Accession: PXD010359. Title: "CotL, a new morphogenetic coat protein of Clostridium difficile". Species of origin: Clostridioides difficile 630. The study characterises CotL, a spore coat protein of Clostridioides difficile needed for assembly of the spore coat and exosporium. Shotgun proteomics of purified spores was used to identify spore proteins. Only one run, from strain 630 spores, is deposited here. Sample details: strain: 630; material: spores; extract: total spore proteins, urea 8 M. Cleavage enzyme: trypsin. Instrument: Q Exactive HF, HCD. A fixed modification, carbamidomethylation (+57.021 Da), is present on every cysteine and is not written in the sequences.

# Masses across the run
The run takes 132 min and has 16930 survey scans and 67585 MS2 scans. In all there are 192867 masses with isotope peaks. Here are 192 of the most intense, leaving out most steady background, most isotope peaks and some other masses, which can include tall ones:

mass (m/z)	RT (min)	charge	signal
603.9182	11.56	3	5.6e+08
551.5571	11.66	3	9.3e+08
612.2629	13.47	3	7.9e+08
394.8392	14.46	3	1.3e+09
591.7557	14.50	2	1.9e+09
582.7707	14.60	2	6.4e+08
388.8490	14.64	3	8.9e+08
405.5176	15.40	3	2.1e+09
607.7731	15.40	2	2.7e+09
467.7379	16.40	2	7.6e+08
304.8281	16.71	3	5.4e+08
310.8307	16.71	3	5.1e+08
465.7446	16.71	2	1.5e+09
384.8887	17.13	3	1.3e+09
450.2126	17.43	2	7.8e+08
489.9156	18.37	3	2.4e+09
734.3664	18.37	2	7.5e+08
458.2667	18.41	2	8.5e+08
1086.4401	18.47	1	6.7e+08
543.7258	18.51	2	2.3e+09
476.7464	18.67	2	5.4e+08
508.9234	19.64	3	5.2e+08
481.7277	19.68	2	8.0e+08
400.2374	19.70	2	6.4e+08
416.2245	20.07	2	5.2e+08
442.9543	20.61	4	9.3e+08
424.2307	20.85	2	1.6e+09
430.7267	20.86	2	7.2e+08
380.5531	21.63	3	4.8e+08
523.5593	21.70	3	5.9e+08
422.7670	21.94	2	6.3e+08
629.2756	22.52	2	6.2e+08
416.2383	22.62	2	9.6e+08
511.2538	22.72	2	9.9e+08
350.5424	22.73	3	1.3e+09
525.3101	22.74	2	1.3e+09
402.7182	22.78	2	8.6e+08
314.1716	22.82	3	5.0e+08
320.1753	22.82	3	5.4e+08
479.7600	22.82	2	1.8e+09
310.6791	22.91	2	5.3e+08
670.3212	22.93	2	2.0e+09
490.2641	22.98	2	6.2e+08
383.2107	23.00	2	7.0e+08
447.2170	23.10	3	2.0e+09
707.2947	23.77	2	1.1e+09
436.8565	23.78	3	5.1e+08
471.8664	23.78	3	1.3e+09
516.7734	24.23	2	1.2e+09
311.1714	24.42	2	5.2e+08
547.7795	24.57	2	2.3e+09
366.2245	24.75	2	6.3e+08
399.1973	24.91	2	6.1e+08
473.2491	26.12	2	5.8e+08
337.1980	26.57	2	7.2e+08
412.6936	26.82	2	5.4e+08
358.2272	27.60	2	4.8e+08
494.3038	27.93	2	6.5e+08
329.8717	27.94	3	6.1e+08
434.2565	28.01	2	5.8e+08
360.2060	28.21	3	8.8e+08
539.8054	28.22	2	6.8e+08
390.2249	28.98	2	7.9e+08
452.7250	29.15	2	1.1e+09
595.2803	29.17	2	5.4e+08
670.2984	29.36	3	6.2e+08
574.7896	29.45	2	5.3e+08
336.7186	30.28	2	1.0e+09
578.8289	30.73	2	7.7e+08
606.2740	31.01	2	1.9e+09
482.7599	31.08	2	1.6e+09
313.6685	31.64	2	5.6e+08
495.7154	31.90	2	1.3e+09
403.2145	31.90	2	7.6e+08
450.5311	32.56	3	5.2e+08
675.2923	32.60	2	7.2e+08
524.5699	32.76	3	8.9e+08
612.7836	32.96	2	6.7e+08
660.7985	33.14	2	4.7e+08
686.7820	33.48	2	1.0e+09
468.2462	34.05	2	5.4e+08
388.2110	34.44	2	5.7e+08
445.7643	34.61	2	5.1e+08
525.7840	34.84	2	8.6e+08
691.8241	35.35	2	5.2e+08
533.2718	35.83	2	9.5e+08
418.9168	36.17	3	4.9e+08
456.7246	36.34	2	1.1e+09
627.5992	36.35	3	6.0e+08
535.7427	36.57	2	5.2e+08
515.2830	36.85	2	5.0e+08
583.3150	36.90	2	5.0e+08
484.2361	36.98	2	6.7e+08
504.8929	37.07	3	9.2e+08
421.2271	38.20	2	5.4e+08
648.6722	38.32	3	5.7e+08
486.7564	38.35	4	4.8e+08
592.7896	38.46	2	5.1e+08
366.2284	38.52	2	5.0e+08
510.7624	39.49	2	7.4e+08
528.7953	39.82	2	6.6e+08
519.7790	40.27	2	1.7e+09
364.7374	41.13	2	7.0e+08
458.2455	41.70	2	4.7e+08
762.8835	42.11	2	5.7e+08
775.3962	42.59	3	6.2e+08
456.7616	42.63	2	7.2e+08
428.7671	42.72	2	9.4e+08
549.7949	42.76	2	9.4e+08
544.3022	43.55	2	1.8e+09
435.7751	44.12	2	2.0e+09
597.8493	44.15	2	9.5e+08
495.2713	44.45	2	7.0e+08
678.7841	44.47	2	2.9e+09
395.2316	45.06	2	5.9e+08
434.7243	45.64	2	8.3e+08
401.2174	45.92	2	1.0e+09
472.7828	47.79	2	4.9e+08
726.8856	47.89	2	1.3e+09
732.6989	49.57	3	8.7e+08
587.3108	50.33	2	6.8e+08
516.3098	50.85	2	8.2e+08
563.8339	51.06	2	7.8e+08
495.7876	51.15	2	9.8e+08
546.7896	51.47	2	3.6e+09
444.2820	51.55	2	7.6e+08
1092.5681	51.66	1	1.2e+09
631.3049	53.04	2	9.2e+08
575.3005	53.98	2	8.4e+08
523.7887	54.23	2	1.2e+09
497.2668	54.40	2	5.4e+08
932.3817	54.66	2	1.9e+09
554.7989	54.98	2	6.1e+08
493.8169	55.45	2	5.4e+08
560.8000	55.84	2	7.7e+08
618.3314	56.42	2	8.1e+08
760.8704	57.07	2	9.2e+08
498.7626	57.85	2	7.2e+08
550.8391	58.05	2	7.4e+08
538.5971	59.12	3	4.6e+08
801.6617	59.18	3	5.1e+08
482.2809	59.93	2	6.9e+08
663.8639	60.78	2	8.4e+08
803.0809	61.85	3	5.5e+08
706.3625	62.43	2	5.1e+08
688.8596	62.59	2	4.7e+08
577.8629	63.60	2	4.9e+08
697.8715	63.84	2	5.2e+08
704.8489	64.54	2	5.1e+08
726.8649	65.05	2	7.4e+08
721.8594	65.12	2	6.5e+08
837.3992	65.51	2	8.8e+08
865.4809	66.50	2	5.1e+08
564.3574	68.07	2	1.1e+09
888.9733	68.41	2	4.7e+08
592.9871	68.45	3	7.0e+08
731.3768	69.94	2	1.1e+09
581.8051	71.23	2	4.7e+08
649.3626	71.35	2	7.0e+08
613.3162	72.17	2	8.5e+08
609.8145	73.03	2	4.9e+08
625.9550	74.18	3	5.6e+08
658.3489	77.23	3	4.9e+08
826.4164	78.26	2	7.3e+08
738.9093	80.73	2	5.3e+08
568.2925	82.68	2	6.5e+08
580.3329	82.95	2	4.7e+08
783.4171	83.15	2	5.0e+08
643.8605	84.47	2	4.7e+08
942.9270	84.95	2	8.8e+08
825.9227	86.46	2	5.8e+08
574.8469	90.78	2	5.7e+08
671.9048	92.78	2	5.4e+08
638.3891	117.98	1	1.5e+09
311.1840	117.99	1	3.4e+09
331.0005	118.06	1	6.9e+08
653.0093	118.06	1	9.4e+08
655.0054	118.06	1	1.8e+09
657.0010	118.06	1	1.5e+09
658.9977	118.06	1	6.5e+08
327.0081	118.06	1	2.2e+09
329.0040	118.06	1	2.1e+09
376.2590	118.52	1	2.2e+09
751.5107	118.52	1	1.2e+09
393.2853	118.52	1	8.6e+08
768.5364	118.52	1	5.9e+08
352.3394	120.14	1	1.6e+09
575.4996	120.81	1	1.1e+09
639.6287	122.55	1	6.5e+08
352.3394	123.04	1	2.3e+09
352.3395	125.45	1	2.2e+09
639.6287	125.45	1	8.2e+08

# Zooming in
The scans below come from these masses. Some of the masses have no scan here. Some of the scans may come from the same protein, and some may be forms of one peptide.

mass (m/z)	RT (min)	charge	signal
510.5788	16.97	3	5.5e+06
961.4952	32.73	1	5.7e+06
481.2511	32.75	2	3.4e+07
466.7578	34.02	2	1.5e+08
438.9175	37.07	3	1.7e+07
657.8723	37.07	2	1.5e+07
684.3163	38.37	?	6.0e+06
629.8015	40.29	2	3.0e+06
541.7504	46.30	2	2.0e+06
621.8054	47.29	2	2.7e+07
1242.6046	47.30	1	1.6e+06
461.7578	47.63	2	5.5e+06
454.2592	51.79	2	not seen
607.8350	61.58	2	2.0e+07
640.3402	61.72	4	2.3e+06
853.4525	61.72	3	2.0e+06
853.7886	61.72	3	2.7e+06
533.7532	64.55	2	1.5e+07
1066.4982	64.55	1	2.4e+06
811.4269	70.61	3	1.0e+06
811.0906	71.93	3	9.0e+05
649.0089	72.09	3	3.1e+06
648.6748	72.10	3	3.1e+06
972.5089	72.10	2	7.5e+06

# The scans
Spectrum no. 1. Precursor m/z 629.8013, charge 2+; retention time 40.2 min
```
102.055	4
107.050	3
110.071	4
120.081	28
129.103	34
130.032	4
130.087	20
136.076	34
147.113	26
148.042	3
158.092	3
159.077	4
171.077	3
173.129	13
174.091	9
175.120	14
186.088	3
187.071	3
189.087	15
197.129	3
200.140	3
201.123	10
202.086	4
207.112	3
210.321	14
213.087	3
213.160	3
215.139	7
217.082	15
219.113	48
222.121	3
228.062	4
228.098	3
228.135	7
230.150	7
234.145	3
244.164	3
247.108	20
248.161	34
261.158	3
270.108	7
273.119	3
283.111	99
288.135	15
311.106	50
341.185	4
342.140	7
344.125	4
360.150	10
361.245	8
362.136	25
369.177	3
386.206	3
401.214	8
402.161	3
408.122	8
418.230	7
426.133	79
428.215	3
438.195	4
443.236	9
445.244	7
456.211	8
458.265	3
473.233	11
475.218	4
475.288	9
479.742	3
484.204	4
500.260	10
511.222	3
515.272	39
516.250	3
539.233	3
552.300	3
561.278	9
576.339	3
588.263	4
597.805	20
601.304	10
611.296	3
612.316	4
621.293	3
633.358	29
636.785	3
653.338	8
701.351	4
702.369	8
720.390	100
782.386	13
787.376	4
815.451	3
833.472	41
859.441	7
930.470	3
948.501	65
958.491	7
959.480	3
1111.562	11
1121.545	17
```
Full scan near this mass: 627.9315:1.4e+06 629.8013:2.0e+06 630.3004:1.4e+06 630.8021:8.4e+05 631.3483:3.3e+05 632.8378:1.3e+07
Leading candidate: M(+15.99)YDISGTNITK
Posterior probability: 0.99
What each peak is:
y1	147.113
y2	248.161
y3	361.245
y4	475.288
y5	576.339
y6	633.358
y7	720.390
y8	833.472
y9	948.501
y10	1111.562
b2	311.106
b3	426.133
y1-18	129.103
y1-17	130.087
y2-18	230.150
y4-17	458.265
b2-64	247.108
b3-64	362.136
b3-18	408.122
b4-64	475.218
a2	283.111
prec-64^2	597.805
prec-17^2	621.293
GT internal	159.077
IS-28 internal	173.129
IT-18 internal	197.129
NI-28 internal	200.140
IS internal	201.123
IT internal	215.139
NI internal	228.135
GTN internal	273.119
SGTN internal	360.150
GTNI internal	386.206
Y immonium	136.076

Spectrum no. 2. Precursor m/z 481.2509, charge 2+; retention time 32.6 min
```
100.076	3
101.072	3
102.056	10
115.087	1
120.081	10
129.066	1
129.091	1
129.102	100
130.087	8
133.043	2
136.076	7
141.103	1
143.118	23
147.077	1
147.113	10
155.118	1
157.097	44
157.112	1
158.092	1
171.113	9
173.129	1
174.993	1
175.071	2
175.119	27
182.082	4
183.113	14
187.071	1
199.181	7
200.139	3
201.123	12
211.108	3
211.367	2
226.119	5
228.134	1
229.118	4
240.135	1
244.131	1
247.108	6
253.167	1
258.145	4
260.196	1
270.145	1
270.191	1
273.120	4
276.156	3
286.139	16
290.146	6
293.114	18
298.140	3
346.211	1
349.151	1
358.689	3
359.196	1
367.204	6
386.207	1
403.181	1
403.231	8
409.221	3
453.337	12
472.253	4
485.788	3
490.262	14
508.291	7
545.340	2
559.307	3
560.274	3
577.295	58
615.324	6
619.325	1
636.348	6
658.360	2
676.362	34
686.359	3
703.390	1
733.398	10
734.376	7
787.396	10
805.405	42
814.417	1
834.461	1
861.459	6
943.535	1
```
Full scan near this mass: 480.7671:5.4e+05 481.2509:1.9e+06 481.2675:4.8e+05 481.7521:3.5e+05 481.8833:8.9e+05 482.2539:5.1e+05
Leading candidate: GVEVSSLDR
Posterior probability: 0.99
What each peak is:
y1	175.119
y2	290.146
y3	403.231
y4	490.262
y5	577.295
y6	676.362
y7	805.405
b2	157.097
b3	286.139
y1-17	158.092
y2-17	273.120
y3-17	386.207
y4-18	472.253
a2	129.102
a3	258.145
SS-28 internal	147.077
SL-28 internal	173.129
SS internal	175.071
SL-18 internal	183.113
SL internal	201.123
VE-18 internal	211.108
VE internal	229.118
EVSS internal	403.181
E immonium	102.056

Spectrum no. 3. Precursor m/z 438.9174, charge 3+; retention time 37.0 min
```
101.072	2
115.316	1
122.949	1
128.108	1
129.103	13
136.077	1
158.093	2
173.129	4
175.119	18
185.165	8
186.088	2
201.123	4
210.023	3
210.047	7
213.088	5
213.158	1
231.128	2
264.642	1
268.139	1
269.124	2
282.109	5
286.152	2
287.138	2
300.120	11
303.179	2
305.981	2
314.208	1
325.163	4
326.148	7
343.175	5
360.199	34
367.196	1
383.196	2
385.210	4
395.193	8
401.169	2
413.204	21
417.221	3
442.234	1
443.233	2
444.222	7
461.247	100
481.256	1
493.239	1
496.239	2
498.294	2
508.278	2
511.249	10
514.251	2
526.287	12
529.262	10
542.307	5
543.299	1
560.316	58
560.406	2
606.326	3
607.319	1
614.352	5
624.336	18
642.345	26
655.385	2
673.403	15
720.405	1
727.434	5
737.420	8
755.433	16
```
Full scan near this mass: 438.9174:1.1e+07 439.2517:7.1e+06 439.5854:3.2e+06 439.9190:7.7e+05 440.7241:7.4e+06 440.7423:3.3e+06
Leading candidate: KTPDSLLVTGQR
Posterior probability: 0.99
What each peak is:
y1	175.119
y2	303.179
y3	360.199
y4	461.247
y4^2	231.128
y5	560.316
y6	673.403
y10^2	543.299
b4	442.234
b5	529.262
b6	642.345
b7	755.433
y1-17	158.093
y2-17	286.152
y3-17	343.175
y4-18	443.233
y4-17	444.222
y5-18	542.307
y6-18	655.385
b5-18	511.249
b6-18	624.336
b7-18	737.420
a6	614.352
a7	727.434
SL-28 internal	173.129
LV-28 internal	185.165
GQ internal	186.088
SL internal	201.123
PD internal	213.088
LV internal	213.158
TGQ-18 internal	269.124
PDS-18 internal	282.109
TGQ internal	287.138
PDS internal	300.120
SLL internal	314.208
TPDS internal	401.169
PDSL internal	413.204
PDSLL internal	526.287
Q immonium	101.072

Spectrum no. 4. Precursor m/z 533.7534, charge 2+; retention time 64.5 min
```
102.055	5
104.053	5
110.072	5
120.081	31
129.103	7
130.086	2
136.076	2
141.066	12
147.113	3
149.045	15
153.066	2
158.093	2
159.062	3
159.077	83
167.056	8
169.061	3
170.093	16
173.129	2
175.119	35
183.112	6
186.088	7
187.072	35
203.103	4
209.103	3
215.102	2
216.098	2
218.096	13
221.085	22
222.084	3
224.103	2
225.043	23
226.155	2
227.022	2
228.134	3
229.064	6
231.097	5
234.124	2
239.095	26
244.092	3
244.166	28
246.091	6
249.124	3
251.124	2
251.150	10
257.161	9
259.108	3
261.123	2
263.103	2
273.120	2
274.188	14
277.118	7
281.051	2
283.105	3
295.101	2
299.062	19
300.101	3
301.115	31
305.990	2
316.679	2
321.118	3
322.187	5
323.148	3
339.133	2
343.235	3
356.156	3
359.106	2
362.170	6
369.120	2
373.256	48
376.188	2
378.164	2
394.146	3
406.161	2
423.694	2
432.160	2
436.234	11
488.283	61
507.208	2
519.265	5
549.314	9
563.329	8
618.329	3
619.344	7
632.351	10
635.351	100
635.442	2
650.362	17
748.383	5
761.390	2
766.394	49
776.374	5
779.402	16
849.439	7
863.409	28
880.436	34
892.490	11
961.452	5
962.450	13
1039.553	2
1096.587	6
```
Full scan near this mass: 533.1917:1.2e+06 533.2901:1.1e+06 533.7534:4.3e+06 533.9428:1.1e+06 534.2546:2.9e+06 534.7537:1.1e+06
Leading candidate: DANMFDVVR
Posterior probability: 0.99
What each peak is:
y1	175.119
y2	274.188
y3	373.256
y4	488.283
y5	635.351
y6	766.394
y7	880.436
b2	187.072
b3	301.115
b4	432.160
y1-17	158.093
y2-17	257.161
y5-17	618.329
y6-18	748.383
y7-17	863.409
b2-18	169.061
b3-18	283.105
a2	159.077
a3	273.120
AN internal	186.088
DV internal	215.102
NM-28 internal	218.096
NM internal	246.091
FD internal	263.103
FDV internal	362.170
MFD internal	394.146
M immonium	104.053
F immonium	120.081
Looks chimeric with: INEFGFIESPYRK [z=3] - y1 147.113, b2 228.134, y4 563.329, y5 650.362, y6 779.402, y7 892.490, y8 1039.553, y9 1096.587

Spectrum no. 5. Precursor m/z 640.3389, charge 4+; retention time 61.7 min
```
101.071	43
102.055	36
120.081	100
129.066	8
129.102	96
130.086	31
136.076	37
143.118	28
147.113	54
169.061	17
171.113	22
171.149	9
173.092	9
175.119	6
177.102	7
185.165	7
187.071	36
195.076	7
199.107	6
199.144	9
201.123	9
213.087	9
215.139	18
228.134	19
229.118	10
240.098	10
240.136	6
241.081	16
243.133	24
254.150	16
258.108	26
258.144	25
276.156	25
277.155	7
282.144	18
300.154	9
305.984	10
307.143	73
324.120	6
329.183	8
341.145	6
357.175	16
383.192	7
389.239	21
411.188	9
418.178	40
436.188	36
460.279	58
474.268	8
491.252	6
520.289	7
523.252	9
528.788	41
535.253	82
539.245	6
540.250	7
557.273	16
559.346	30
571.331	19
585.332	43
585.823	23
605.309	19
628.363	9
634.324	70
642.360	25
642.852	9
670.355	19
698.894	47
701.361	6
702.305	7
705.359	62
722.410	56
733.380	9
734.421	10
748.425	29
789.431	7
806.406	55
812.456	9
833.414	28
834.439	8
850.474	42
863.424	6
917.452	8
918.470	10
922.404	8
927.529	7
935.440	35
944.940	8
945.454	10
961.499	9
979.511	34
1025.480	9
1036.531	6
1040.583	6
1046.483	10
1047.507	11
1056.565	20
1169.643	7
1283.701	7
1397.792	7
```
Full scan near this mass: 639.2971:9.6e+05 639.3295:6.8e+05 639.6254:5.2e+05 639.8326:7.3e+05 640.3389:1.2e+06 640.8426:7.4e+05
Leading candidate: KSVGDKVVAGDIIGGVQETAVVECK
Posterior probability: 0.90
What each peak is:
y1	147.113
y2	307.143
y3	436.188
y4	535.253
y5	634.324
y6	705.359
y7	806.406
y8	935.440
b11	1056.565
b11^2	528.788
b12	1169.643
b12^2	585.332
b15^2	698.894
b16^2	748.425
b17^2	812.456
y1-18	129.102
y1-17	130.086
y3-18	418.178
y8-18	917.452
y9-17	1046.483
y9-18^2	523.252
b2-17	199.107
VAG internal	228.134
VQE internal	357.175
Q immonium	101.071
E immonium	102.055

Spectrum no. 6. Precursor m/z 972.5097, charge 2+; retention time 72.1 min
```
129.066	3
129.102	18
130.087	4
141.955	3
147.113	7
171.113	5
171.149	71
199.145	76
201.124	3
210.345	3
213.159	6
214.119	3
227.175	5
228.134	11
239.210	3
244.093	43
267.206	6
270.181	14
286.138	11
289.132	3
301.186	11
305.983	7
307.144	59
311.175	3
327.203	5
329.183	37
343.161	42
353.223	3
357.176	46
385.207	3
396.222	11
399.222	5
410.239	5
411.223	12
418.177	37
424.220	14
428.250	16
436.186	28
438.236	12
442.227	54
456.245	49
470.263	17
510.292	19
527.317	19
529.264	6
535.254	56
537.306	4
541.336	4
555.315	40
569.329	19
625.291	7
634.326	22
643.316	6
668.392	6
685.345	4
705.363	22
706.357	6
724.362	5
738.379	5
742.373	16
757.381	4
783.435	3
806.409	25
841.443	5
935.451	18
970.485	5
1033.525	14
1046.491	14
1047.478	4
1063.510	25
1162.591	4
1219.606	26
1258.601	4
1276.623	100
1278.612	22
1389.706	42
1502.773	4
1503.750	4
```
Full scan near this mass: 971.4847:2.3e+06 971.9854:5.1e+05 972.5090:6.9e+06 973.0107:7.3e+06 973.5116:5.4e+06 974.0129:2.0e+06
Relative to scan 5, this peptide measures about 614.32 Da lighter. The peaks in common include scan 5's y1, y2, y3, y4, y5, y6, y7 and y8. Moved by the same mass: that scan's b12 to 555.315 (b6 here).
Leading candidate: VVAGDIIGGVQETAVVECK
Posterior probability: 0.99
What each peak is:
y1	147.113
y2	307.144
y3	436.186
y4	535.254
y5	634.326
y6	705.363
y7	806.409
y8	935.451
y9	1063.510
y10	1162.591
y11	1219.606
y12	1276.623
y13	1389.706
b2	199.145
b3	270.181
b4	327.203
b5	442.227
b6	555.315
b7	668.392
y1-18	129.102
y1-17	130.087
y2-18	289.132
y3-18	418.177
y9-17	1046.491
y12-18	1258.601
b5-18	424.220
b6-18	537.306
a2	171.149
a6	527.317
AG internal	129.066
VA internal	171.113
GGV internal	214.119
II internal	227.175
VQ internal	228.134
AGD internal	244.093
GDI internal	286.138
VAGD internal	343.161
VQE internal	357.176
GDII internal	399.222

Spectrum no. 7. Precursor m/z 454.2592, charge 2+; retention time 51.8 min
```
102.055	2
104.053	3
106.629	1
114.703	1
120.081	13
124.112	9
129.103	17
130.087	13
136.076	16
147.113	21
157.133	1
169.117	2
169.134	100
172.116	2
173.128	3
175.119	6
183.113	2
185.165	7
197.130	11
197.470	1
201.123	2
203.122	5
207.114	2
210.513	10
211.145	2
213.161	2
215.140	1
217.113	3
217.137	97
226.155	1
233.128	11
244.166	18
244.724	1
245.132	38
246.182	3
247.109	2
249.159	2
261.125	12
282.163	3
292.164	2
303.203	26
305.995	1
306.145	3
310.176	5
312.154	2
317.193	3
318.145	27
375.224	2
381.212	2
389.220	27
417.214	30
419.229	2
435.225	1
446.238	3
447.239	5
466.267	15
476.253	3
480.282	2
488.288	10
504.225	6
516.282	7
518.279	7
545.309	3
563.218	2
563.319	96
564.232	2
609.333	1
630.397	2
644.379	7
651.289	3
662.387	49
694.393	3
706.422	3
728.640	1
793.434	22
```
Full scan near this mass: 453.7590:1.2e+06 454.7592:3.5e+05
Leading candidate: IMVPYGVK picked at isotope +1
Posterior probability: 0.99
What each peak is:
y1	147.113
y2	246.182
y3	303.203
y4	466.267
y5	563.319
y5^2	282.163
y6	662.387
y7	793.434
b2	245.132
y1-18	129.103
y1-17	130.087
a2	217.137
VP-28 internal	169.134
VP internal	197.130
PY-28 internal	233.128
PY internal	261.125
PYG internal	318.145
VPYG internal	417.214
M immonium	104.053
Y immonium	136.076

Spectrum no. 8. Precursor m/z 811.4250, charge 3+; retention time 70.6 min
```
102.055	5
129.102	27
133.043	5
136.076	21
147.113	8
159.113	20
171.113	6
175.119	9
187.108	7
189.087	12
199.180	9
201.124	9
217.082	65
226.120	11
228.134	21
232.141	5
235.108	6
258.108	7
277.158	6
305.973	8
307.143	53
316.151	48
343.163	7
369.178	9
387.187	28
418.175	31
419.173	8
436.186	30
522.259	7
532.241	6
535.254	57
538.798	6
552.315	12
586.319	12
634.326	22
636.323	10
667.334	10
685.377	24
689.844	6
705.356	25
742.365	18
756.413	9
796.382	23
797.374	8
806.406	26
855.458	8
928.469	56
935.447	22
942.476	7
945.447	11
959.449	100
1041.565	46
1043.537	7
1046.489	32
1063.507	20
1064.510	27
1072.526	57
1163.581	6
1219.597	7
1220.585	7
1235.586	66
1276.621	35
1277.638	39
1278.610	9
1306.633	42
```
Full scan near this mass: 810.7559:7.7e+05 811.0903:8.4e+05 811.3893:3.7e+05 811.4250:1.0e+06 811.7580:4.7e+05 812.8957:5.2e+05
Leading candidate: SVGDKVVAGDIIGGVQETAVVECK picked at isotope +2
Posterior probability: 0.99
What each peak is:
y1	147.113
y2	307.143
y3	436.186
y4	535.254
y5	634.326
y6	705.356
y7	806.406
y8	935.447
y9	1063.507
y11	1219.597
y12	1276.621
b2	187.108
b6	586.319
b10	928.469
b11	1041.565
y1-18	129.102
y3-18	418.175
y9-17	1046.489
b3-18	226.120
a2	159.113
VA internal	171.113
VQ internal	228.134
QE internal	258.108
VAGD internal	343.163
E immonium	102.055
C(cam) immonium	133.043
y9 iso1	1064.510

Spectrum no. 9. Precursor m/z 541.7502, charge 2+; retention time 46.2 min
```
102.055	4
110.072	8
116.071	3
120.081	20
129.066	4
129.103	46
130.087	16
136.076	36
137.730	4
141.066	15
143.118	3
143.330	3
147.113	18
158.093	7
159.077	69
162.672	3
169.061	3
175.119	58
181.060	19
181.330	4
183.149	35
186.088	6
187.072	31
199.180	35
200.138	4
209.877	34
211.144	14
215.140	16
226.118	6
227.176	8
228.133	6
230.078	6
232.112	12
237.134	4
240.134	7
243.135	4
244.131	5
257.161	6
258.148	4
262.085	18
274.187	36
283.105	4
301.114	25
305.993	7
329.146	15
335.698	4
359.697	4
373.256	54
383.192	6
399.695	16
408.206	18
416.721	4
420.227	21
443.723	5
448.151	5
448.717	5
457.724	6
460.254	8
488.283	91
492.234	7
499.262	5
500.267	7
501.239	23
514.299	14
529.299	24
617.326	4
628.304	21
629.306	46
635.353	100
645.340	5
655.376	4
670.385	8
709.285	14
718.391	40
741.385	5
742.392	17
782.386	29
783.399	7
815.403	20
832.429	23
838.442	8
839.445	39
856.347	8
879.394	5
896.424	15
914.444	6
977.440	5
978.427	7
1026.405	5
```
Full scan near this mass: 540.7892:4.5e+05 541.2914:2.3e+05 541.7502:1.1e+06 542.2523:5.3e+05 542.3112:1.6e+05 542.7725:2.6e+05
Against scan 4, this peptide measures about 15.99 Da heavier. Shared peaks include that scan's b2, b3, y1, y2, y3, y4 and y5. Moved by the same mass: scan 4's b4 to 448.151, y6 to 782.386, y7 to 896.424.
Leading candidate: DANM(+15.99)FDVVR
Posterior probability: 0.99
What each peak is:
y1	175.119
y2	274.187
y3	373.256
y4	488.283
y5	635.353
y6	782.386
y7	896.424
y7^2	448.717
b2	187.072
b3	301.114
b4	448.151
y1-17	158.093
y2-17	257.161
y6-64	718.391
y7-64	832.429
y7-17	879.394
y7-64^2	416.721
b2-18	169.061
b3-18	283.105
a2	159.077
F immonium	120.081

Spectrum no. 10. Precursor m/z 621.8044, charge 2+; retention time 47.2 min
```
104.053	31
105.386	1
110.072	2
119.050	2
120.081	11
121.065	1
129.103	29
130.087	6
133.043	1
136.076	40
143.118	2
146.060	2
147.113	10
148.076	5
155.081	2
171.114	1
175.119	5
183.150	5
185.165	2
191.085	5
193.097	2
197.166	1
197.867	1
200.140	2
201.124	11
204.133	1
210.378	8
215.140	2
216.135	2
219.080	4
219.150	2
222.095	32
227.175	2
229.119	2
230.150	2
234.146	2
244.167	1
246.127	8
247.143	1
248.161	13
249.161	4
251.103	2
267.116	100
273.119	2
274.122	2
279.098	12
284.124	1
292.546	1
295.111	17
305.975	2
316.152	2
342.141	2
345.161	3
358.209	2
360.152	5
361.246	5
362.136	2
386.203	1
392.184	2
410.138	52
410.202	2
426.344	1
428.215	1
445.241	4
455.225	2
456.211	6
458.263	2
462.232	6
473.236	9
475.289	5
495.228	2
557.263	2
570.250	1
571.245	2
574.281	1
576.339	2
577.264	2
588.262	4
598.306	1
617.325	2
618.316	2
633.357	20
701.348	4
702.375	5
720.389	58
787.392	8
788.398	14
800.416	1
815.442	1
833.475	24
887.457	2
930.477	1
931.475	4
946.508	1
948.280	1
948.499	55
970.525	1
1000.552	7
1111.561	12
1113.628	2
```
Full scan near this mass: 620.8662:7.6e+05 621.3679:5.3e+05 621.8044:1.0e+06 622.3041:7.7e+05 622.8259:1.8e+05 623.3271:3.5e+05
Relative to scan 1, the neutral mass is about 15.99 Da lighter. The peaks in common include that scan's y3, y4, y5, y6, y7, y8, y9 and y10. Moved by the same mass: that scan's b2 to 295.111, b3 to 410.138.
Leading candidate: MYDISGTNITK
Posterior probability: 0.99
What each peak is:
y1	147.113
y2	248.161
y3	361.246
y4	475.289
y5	576.339
y6	633.357
y7	720.389
y8	833.475
y9	948.499
y10	1111.561
b2	295.111
b3	410.138
y1-18	129.103
y1-17	130.087
y2-18	230.150
y4-17	458.263
y7-18	702.375
y9-17	931.475
a2	267.116
IS internal	201.124
IT internal	215.140
DI internal	229.119
YD-28 internal	251.103
GTN internal	273.119
YD internal	279.098
DIS internal	316.152
SGTN internal	360.152
GTNI internal	386.203
YDI internal	392.184
M immonium	104.053
Y immonium	136.076

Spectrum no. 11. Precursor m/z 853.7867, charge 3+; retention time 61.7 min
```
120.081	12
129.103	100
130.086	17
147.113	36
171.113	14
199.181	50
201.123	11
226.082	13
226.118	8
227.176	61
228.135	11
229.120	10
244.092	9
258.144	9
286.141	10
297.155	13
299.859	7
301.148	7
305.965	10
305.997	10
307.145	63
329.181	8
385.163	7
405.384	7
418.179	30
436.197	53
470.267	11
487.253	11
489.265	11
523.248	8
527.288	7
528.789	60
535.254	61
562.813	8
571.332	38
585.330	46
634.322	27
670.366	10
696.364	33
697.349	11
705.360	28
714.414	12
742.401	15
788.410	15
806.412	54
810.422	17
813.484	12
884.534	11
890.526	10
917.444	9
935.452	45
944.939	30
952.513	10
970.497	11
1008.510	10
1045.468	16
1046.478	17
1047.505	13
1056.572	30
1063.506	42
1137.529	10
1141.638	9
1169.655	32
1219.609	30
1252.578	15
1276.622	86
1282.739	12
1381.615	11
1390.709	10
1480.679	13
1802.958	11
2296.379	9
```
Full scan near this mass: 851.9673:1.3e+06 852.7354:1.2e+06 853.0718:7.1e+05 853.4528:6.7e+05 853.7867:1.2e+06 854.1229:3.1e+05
Leading candidate: KSVGDKVVAGDIIGGVQETAVVECK picked at isotope +1
Posterior probability: 0.99
What each peak is:
y1	147.113
y2	307.145
y4	535.254
y5	634.322
y6	705.360
y7	806.412
y8	935.452
y9	1063.506
y11	1219.609
y12	1276.622
b5	487.253
b7	714.414
b8	813.484
b9	884.534
b11	1056.572
b11^2	528.789
b12	1169.655
b12^2	585.330
b13	1282.739
y1-18	129.103
y1-17	130.086
y3-18	418.179
y7-18	788.410
y8-18	917.444
y9-17	1046.478
y9-18^2	523.248
VA internal	171.113
II-28 internal	199.181
DI-28 internal	201.123
II internal	227.176
VQ internal	228.135
DI internal	229.120
AGD internal	244.092
GDI internal	286.141

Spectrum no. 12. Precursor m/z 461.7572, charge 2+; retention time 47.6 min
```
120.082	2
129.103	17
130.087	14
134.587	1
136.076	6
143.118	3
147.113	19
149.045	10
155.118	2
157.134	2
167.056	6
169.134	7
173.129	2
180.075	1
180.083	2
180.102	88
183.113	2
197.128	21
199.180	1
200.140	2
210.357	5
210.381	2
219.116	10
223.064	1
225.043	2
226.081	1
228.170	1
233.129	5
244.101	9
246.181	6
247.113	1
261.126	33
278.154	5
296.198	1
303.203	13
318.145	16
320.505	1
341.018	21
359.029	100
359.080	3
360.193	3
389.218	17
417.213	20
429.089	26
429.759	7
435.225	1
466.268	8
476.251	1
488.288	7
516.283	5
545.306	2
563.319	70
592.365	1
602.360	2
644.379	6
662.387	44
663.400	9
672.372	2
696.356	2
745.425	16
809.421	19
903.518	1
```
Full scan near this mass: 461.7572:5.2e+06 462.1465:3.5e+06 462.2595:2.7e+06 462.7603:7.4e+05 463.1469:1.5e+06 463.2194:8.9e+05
Leading candidate: IM(+15.99)VPYGVK
Posterior probability: 0.99
What each peak is:
y1	147.113
y2	246.181
y3	303.203
y4	466.268
y5	563.319
y6	662.387
y7	809.421
b2	261.126
b3	360.193
y1-18	129.103
y1-17	130.087
y2-18	228.170
y7-64	745.425
b2-64	197.128
b3-64	296.198
a2	233.129
prec-64^2	429.759
PYG internal	318.145
VPYG internal	417.213
Y immonium	136.076

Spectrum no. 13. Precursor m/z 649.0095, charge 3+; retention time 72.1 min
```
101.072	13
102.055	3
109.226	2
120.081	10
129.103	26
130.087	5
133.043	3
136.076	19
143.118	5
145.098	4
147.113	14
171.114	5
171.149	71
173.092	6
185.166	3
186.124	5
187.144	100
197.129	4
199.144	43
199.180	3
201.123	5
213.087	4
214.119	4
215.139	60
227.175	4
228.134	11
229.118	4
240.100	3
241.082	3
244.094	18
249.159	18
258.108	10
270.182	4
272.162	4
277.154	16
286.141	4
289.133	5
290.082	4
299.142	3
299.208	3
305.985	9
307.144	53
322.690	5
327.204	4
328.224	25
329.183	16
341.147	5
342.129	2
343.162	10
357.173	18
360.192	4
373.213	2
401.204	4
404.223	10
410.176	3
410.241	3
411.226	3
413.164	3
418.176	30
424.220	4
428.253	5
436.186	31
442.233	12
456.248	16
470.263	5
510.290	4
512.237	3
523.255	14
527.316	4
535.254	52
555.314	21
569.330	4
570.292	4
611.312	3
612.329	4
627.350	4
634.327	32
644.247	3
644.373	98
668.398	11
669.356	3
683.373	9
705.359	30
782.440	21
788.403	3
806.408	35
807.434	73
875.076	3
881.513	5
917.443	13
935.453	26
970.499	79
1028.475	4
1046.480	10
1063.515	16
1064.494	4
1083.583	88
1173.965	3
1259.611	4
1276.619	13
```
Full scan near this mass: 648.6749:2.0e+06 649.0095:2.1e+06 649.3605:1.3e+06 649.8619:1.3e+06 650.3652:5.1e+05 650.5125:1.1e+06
Leading candidate: VVAGDIIGGVQETAVVECK picked at isotope +1
Posterior probability: 0.99
What each peak is:
y1	147.113
y2	307.144
y3	436.186
y4	535.254
y5	634.327
y6	705.359
y7	806.408
y8	935.453
y9	1063.515
y12	1276.619
b2	199.144
b3	270.182
b4	327.204
b5	442.233
b6	555.314
b7	668.398
b9	782.440
b10	881.513
y1-18	129.103
y1-17	130.087
y2-18	289.133
y3-18	418.176
y7-18	788.403
y8-18	917.443
y9-17	1046.480
y9-18^2	523.255
b5-18	424.220
a2	171.149
a4	299.208
a6	527.316
GGV internal	214.119
VAG internal	228.134
AGD internal	244.094
TAV internal	272.162
GDI internal	286.141
VAGD internal	343.162
ETAV internal	401.204
Q immonium	101.072
E immonium	102.055
C(cam) immonium	133.043

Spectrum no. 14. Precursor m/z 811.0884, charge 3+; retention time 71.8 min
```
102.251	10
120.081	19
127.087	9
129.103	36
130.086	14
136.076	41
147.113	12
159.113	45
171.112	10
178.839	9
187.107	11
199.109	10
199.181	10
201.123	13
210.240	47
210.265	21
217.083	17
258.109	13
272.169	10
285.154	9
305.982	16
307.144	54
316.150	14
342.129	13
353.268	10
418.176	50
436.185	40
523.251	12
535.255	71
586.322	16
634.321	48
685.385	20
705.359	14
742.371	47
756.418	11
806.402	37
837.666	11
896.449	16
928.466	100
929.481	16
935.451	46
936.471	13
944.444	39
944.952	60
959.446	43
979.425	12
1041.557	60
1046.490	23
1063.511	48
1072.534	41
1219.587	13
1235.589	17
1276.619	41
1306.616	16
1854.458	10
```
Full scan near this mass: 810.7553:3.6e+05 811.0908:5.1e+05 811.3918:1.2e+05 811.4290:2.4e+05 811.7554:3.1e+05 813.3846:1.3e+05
Leading candidate: SVGDKVVAGDIIGGVQETAVVECK picked at isotope +1
Posterior probability: 0.99
What each peak is:
y1	147.113
y2	307.144
y3	436.185
y4	535.255
y5	634.321
y6	705.359
y7	806.402
y8	935.451
y9	1063.511
y11	1219.587
y12	1276.619
b2	187.107
b6	586.322
b7	685.385
b8	756.418
b10	928.466
b11	1041.557
y1-18	129.103
y1-17	130.086
y3-18	418.176
y9-17	1046.490
y9-18^2	523.251
b6-17^2	285.154
a2	159.113
VA internal	171.112
QE internal	258.109

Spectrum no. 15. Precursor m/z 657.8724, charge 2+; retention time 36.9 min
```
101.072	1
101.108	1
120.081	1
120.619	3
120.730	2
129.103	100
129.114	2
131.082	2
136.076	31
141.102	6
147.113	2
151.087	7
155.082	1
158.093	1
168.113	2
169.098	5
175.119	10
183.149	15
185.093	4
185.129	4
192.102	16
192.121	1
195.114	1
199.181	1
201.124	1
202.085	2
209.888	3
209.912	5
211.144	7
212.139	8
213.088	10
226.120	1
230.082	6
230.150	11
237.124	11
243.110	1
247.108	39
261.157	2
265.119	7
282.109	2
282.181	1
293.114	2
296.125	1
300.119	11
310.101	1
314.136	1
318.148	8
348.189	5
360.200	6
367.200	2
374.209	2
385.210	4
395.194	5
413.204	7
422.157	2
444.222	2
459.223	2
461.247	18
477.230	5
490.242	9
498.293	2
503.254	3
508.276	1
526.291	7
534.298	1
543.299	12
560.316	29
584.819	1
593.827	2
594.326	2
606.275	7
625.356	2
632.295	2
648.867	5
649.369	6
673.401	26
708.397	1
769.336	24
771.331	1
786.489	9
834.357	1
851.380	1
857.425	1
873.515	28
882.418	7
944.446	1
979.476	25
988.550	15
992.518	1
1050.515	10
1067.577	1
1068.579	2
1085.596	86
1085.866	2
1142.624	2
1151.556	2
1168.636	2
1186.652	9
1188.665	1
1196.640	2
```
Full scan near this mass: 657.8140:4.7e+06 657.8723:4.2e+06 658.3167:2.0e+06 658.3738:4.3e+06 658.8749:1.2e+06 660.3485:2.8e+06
Same neutral mass as scan 3, in a different charge state and at about the same time. The peaks in common include that scan's y1, y3, y4, y5, y6 and y10^2.
Leading candidate: KTPDSLLVTGQR
Posterior probability: 0.99
What each peak is:
y1	175.119
y3	360.200
y4	461.247
y5	560.316
y6	673.401
y7	786.489
y8	873.515
y9	988.550
y10	1085.596
y10^2	543.299
y11	1186.652
y11^2	593.827
b2	230.150
y1-17	158.093
y4-17	444.222
y10-18	1067.577
y10-17	1068.579
y10-18^2	534.298
y11-18	1168.636
y11-18^2	584.819
b2-18	212.139
a1	101.108
prec-18^2	648.867
PDS-18 internal	282.109
TPD-18 internal	296.125
PDS internal	300.119
TPD internal	314.136
PDSL internal	413.204
PDSLL internal	526.291
PDSLLV internal	625.356
Q immonium	101.072
R immonium	129.114
y11^2 iso1	594.326
prec-18^2 iso1	649.369
Looks chimeric with: YTAPIYEESNK [z=2] - y1 147.113, y2 261.157, b2 265.119, y3 348.189, y4 477.230, y5 606.275, y6 769.336, y7 882.418, y8 979.476, y9 1050.515, y10 1151.556

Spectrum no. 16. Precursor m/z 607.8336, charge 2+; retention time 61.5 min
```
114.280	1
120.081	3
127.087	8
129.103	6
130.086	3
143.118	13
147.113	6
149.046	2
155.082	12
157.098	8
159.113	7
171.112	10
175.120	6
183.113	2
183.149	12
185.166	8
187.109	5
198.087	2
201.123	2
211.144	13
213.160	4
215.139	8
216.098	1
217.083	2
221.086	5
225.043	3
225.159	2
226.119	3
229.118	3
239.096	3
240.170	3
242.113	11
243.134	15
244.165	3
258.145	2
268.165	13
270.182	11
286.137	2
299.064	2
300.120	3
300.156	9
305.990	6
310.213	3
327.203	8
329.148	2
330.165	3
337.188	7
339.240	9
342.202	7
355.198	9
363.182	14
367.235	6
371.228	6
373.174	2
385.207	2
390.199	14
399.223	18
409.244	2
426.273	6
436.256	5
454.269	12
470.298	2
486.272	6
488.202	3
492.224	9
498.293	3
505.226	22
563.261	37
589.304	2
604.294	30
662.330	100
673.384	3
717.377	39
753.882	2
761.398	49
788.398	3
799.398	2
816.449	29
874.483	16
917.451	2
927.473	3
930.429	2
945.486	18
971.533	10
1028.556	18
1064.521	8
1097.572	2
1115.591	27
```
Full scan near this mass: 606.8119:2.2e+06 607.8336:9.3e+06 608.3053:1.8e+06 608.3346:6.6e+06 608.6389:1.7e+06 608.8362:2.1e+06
Leading candidate: VSGPLVVAEGMR
Posterior probability: 0.99
What each peak is:
y1	175.120
y3	363.182
y4	492.224
y5	563.261
y6	662.330
y7	761.398
y8	874.483
y9	971.533
y9^2	486.272
y10	1028.556
y11	1115.591
b2	187.109
b5	454.269
y11-18	1097.572
b3-18	226.119
b5-18	436.256
a2	159.113
a5	426.273
SGP internal	242.113
GPL internal	268.165
VAE internal	300.156
PLV internal	310.213
SGPL internal	355.198
GPLV internal	367.235
Looks chimeric with: VGLEVIVDNEK [z=2] - y1 147.113, b2 157.098, b3 270.182, y3 390.199, b4 399.223, b5 498.293, y4 505.226, y5 604.294, y6 717.377, y7 816.449, y8 945.486

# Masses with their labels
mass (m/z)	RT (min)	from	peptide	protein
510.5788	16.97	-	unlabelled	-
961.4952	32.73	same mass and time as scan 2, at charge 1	GVEVSSLDR	atpA
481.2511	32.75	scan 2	GVEVSSLDR	atpA
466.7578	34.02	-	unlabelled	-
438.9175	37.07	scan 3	KTPDSLLVTGQR	atpA
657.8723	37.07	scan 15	KTPDSLLVTGQR	atpA
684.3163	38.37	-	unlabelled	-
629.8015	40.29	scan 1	M(+15.99)YDISGTNITK	atpA
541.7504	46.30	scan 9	DANM(+15.99)FDVVR	atpA
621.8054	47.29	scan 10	MYDISGTNITK	atpA
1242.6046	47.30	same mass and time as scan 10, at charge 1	MYDISGTNITK	atpA
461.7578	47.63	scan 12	IM(+15.99)VPYGVK	atpA
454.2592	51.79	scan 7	IMVPYGVK picked at isotope +1	atpA
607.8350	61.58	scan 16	VSGPLVVAEGMR	atpA
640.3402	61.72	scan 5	KSVGDKVVAGDIIGGVQETAVVECK	atpA
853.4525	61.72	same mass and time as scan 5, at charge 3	KSVGDKVVAGDIIGGVQETAVVECK	atpA
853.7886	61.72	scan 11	KSVGDKVVAGDIIGGVQETAVVECK picked at isotope +1	atpA
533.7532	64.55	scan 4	DANMFDVVR	atpA
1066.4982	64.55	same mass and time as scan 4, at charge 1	DANMFDVVR	atpA
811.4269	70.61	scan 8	SVGDKVVAGDIIGGVQETAVVECK picked at isotope +2	atpA
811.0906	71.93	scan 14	SVGDKVVAGDIIGGVQETAVVECK picked at isotope +1	atpA
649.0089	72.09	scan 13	VVAGDIIGGVQETAVVECK picked at isotope +1	atpA
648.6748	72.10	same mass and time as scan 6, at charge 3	VVAGDIIGGVQETAVVECK	atpA
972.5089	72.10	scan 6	VVAGDIIGGVQETAVVECK	atpA

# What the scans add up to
- Scans 1, 2, 3, 4, 5, 6, 7, 8, 9, 10, 11, 12, 13, 14, 15 and 16: 9 peptides of V-type ATP synthase alpha chain (atpA, Q184E7). These scans cover residues 9-29, 94-113, 123-155 and 203-214 of its 592 residues.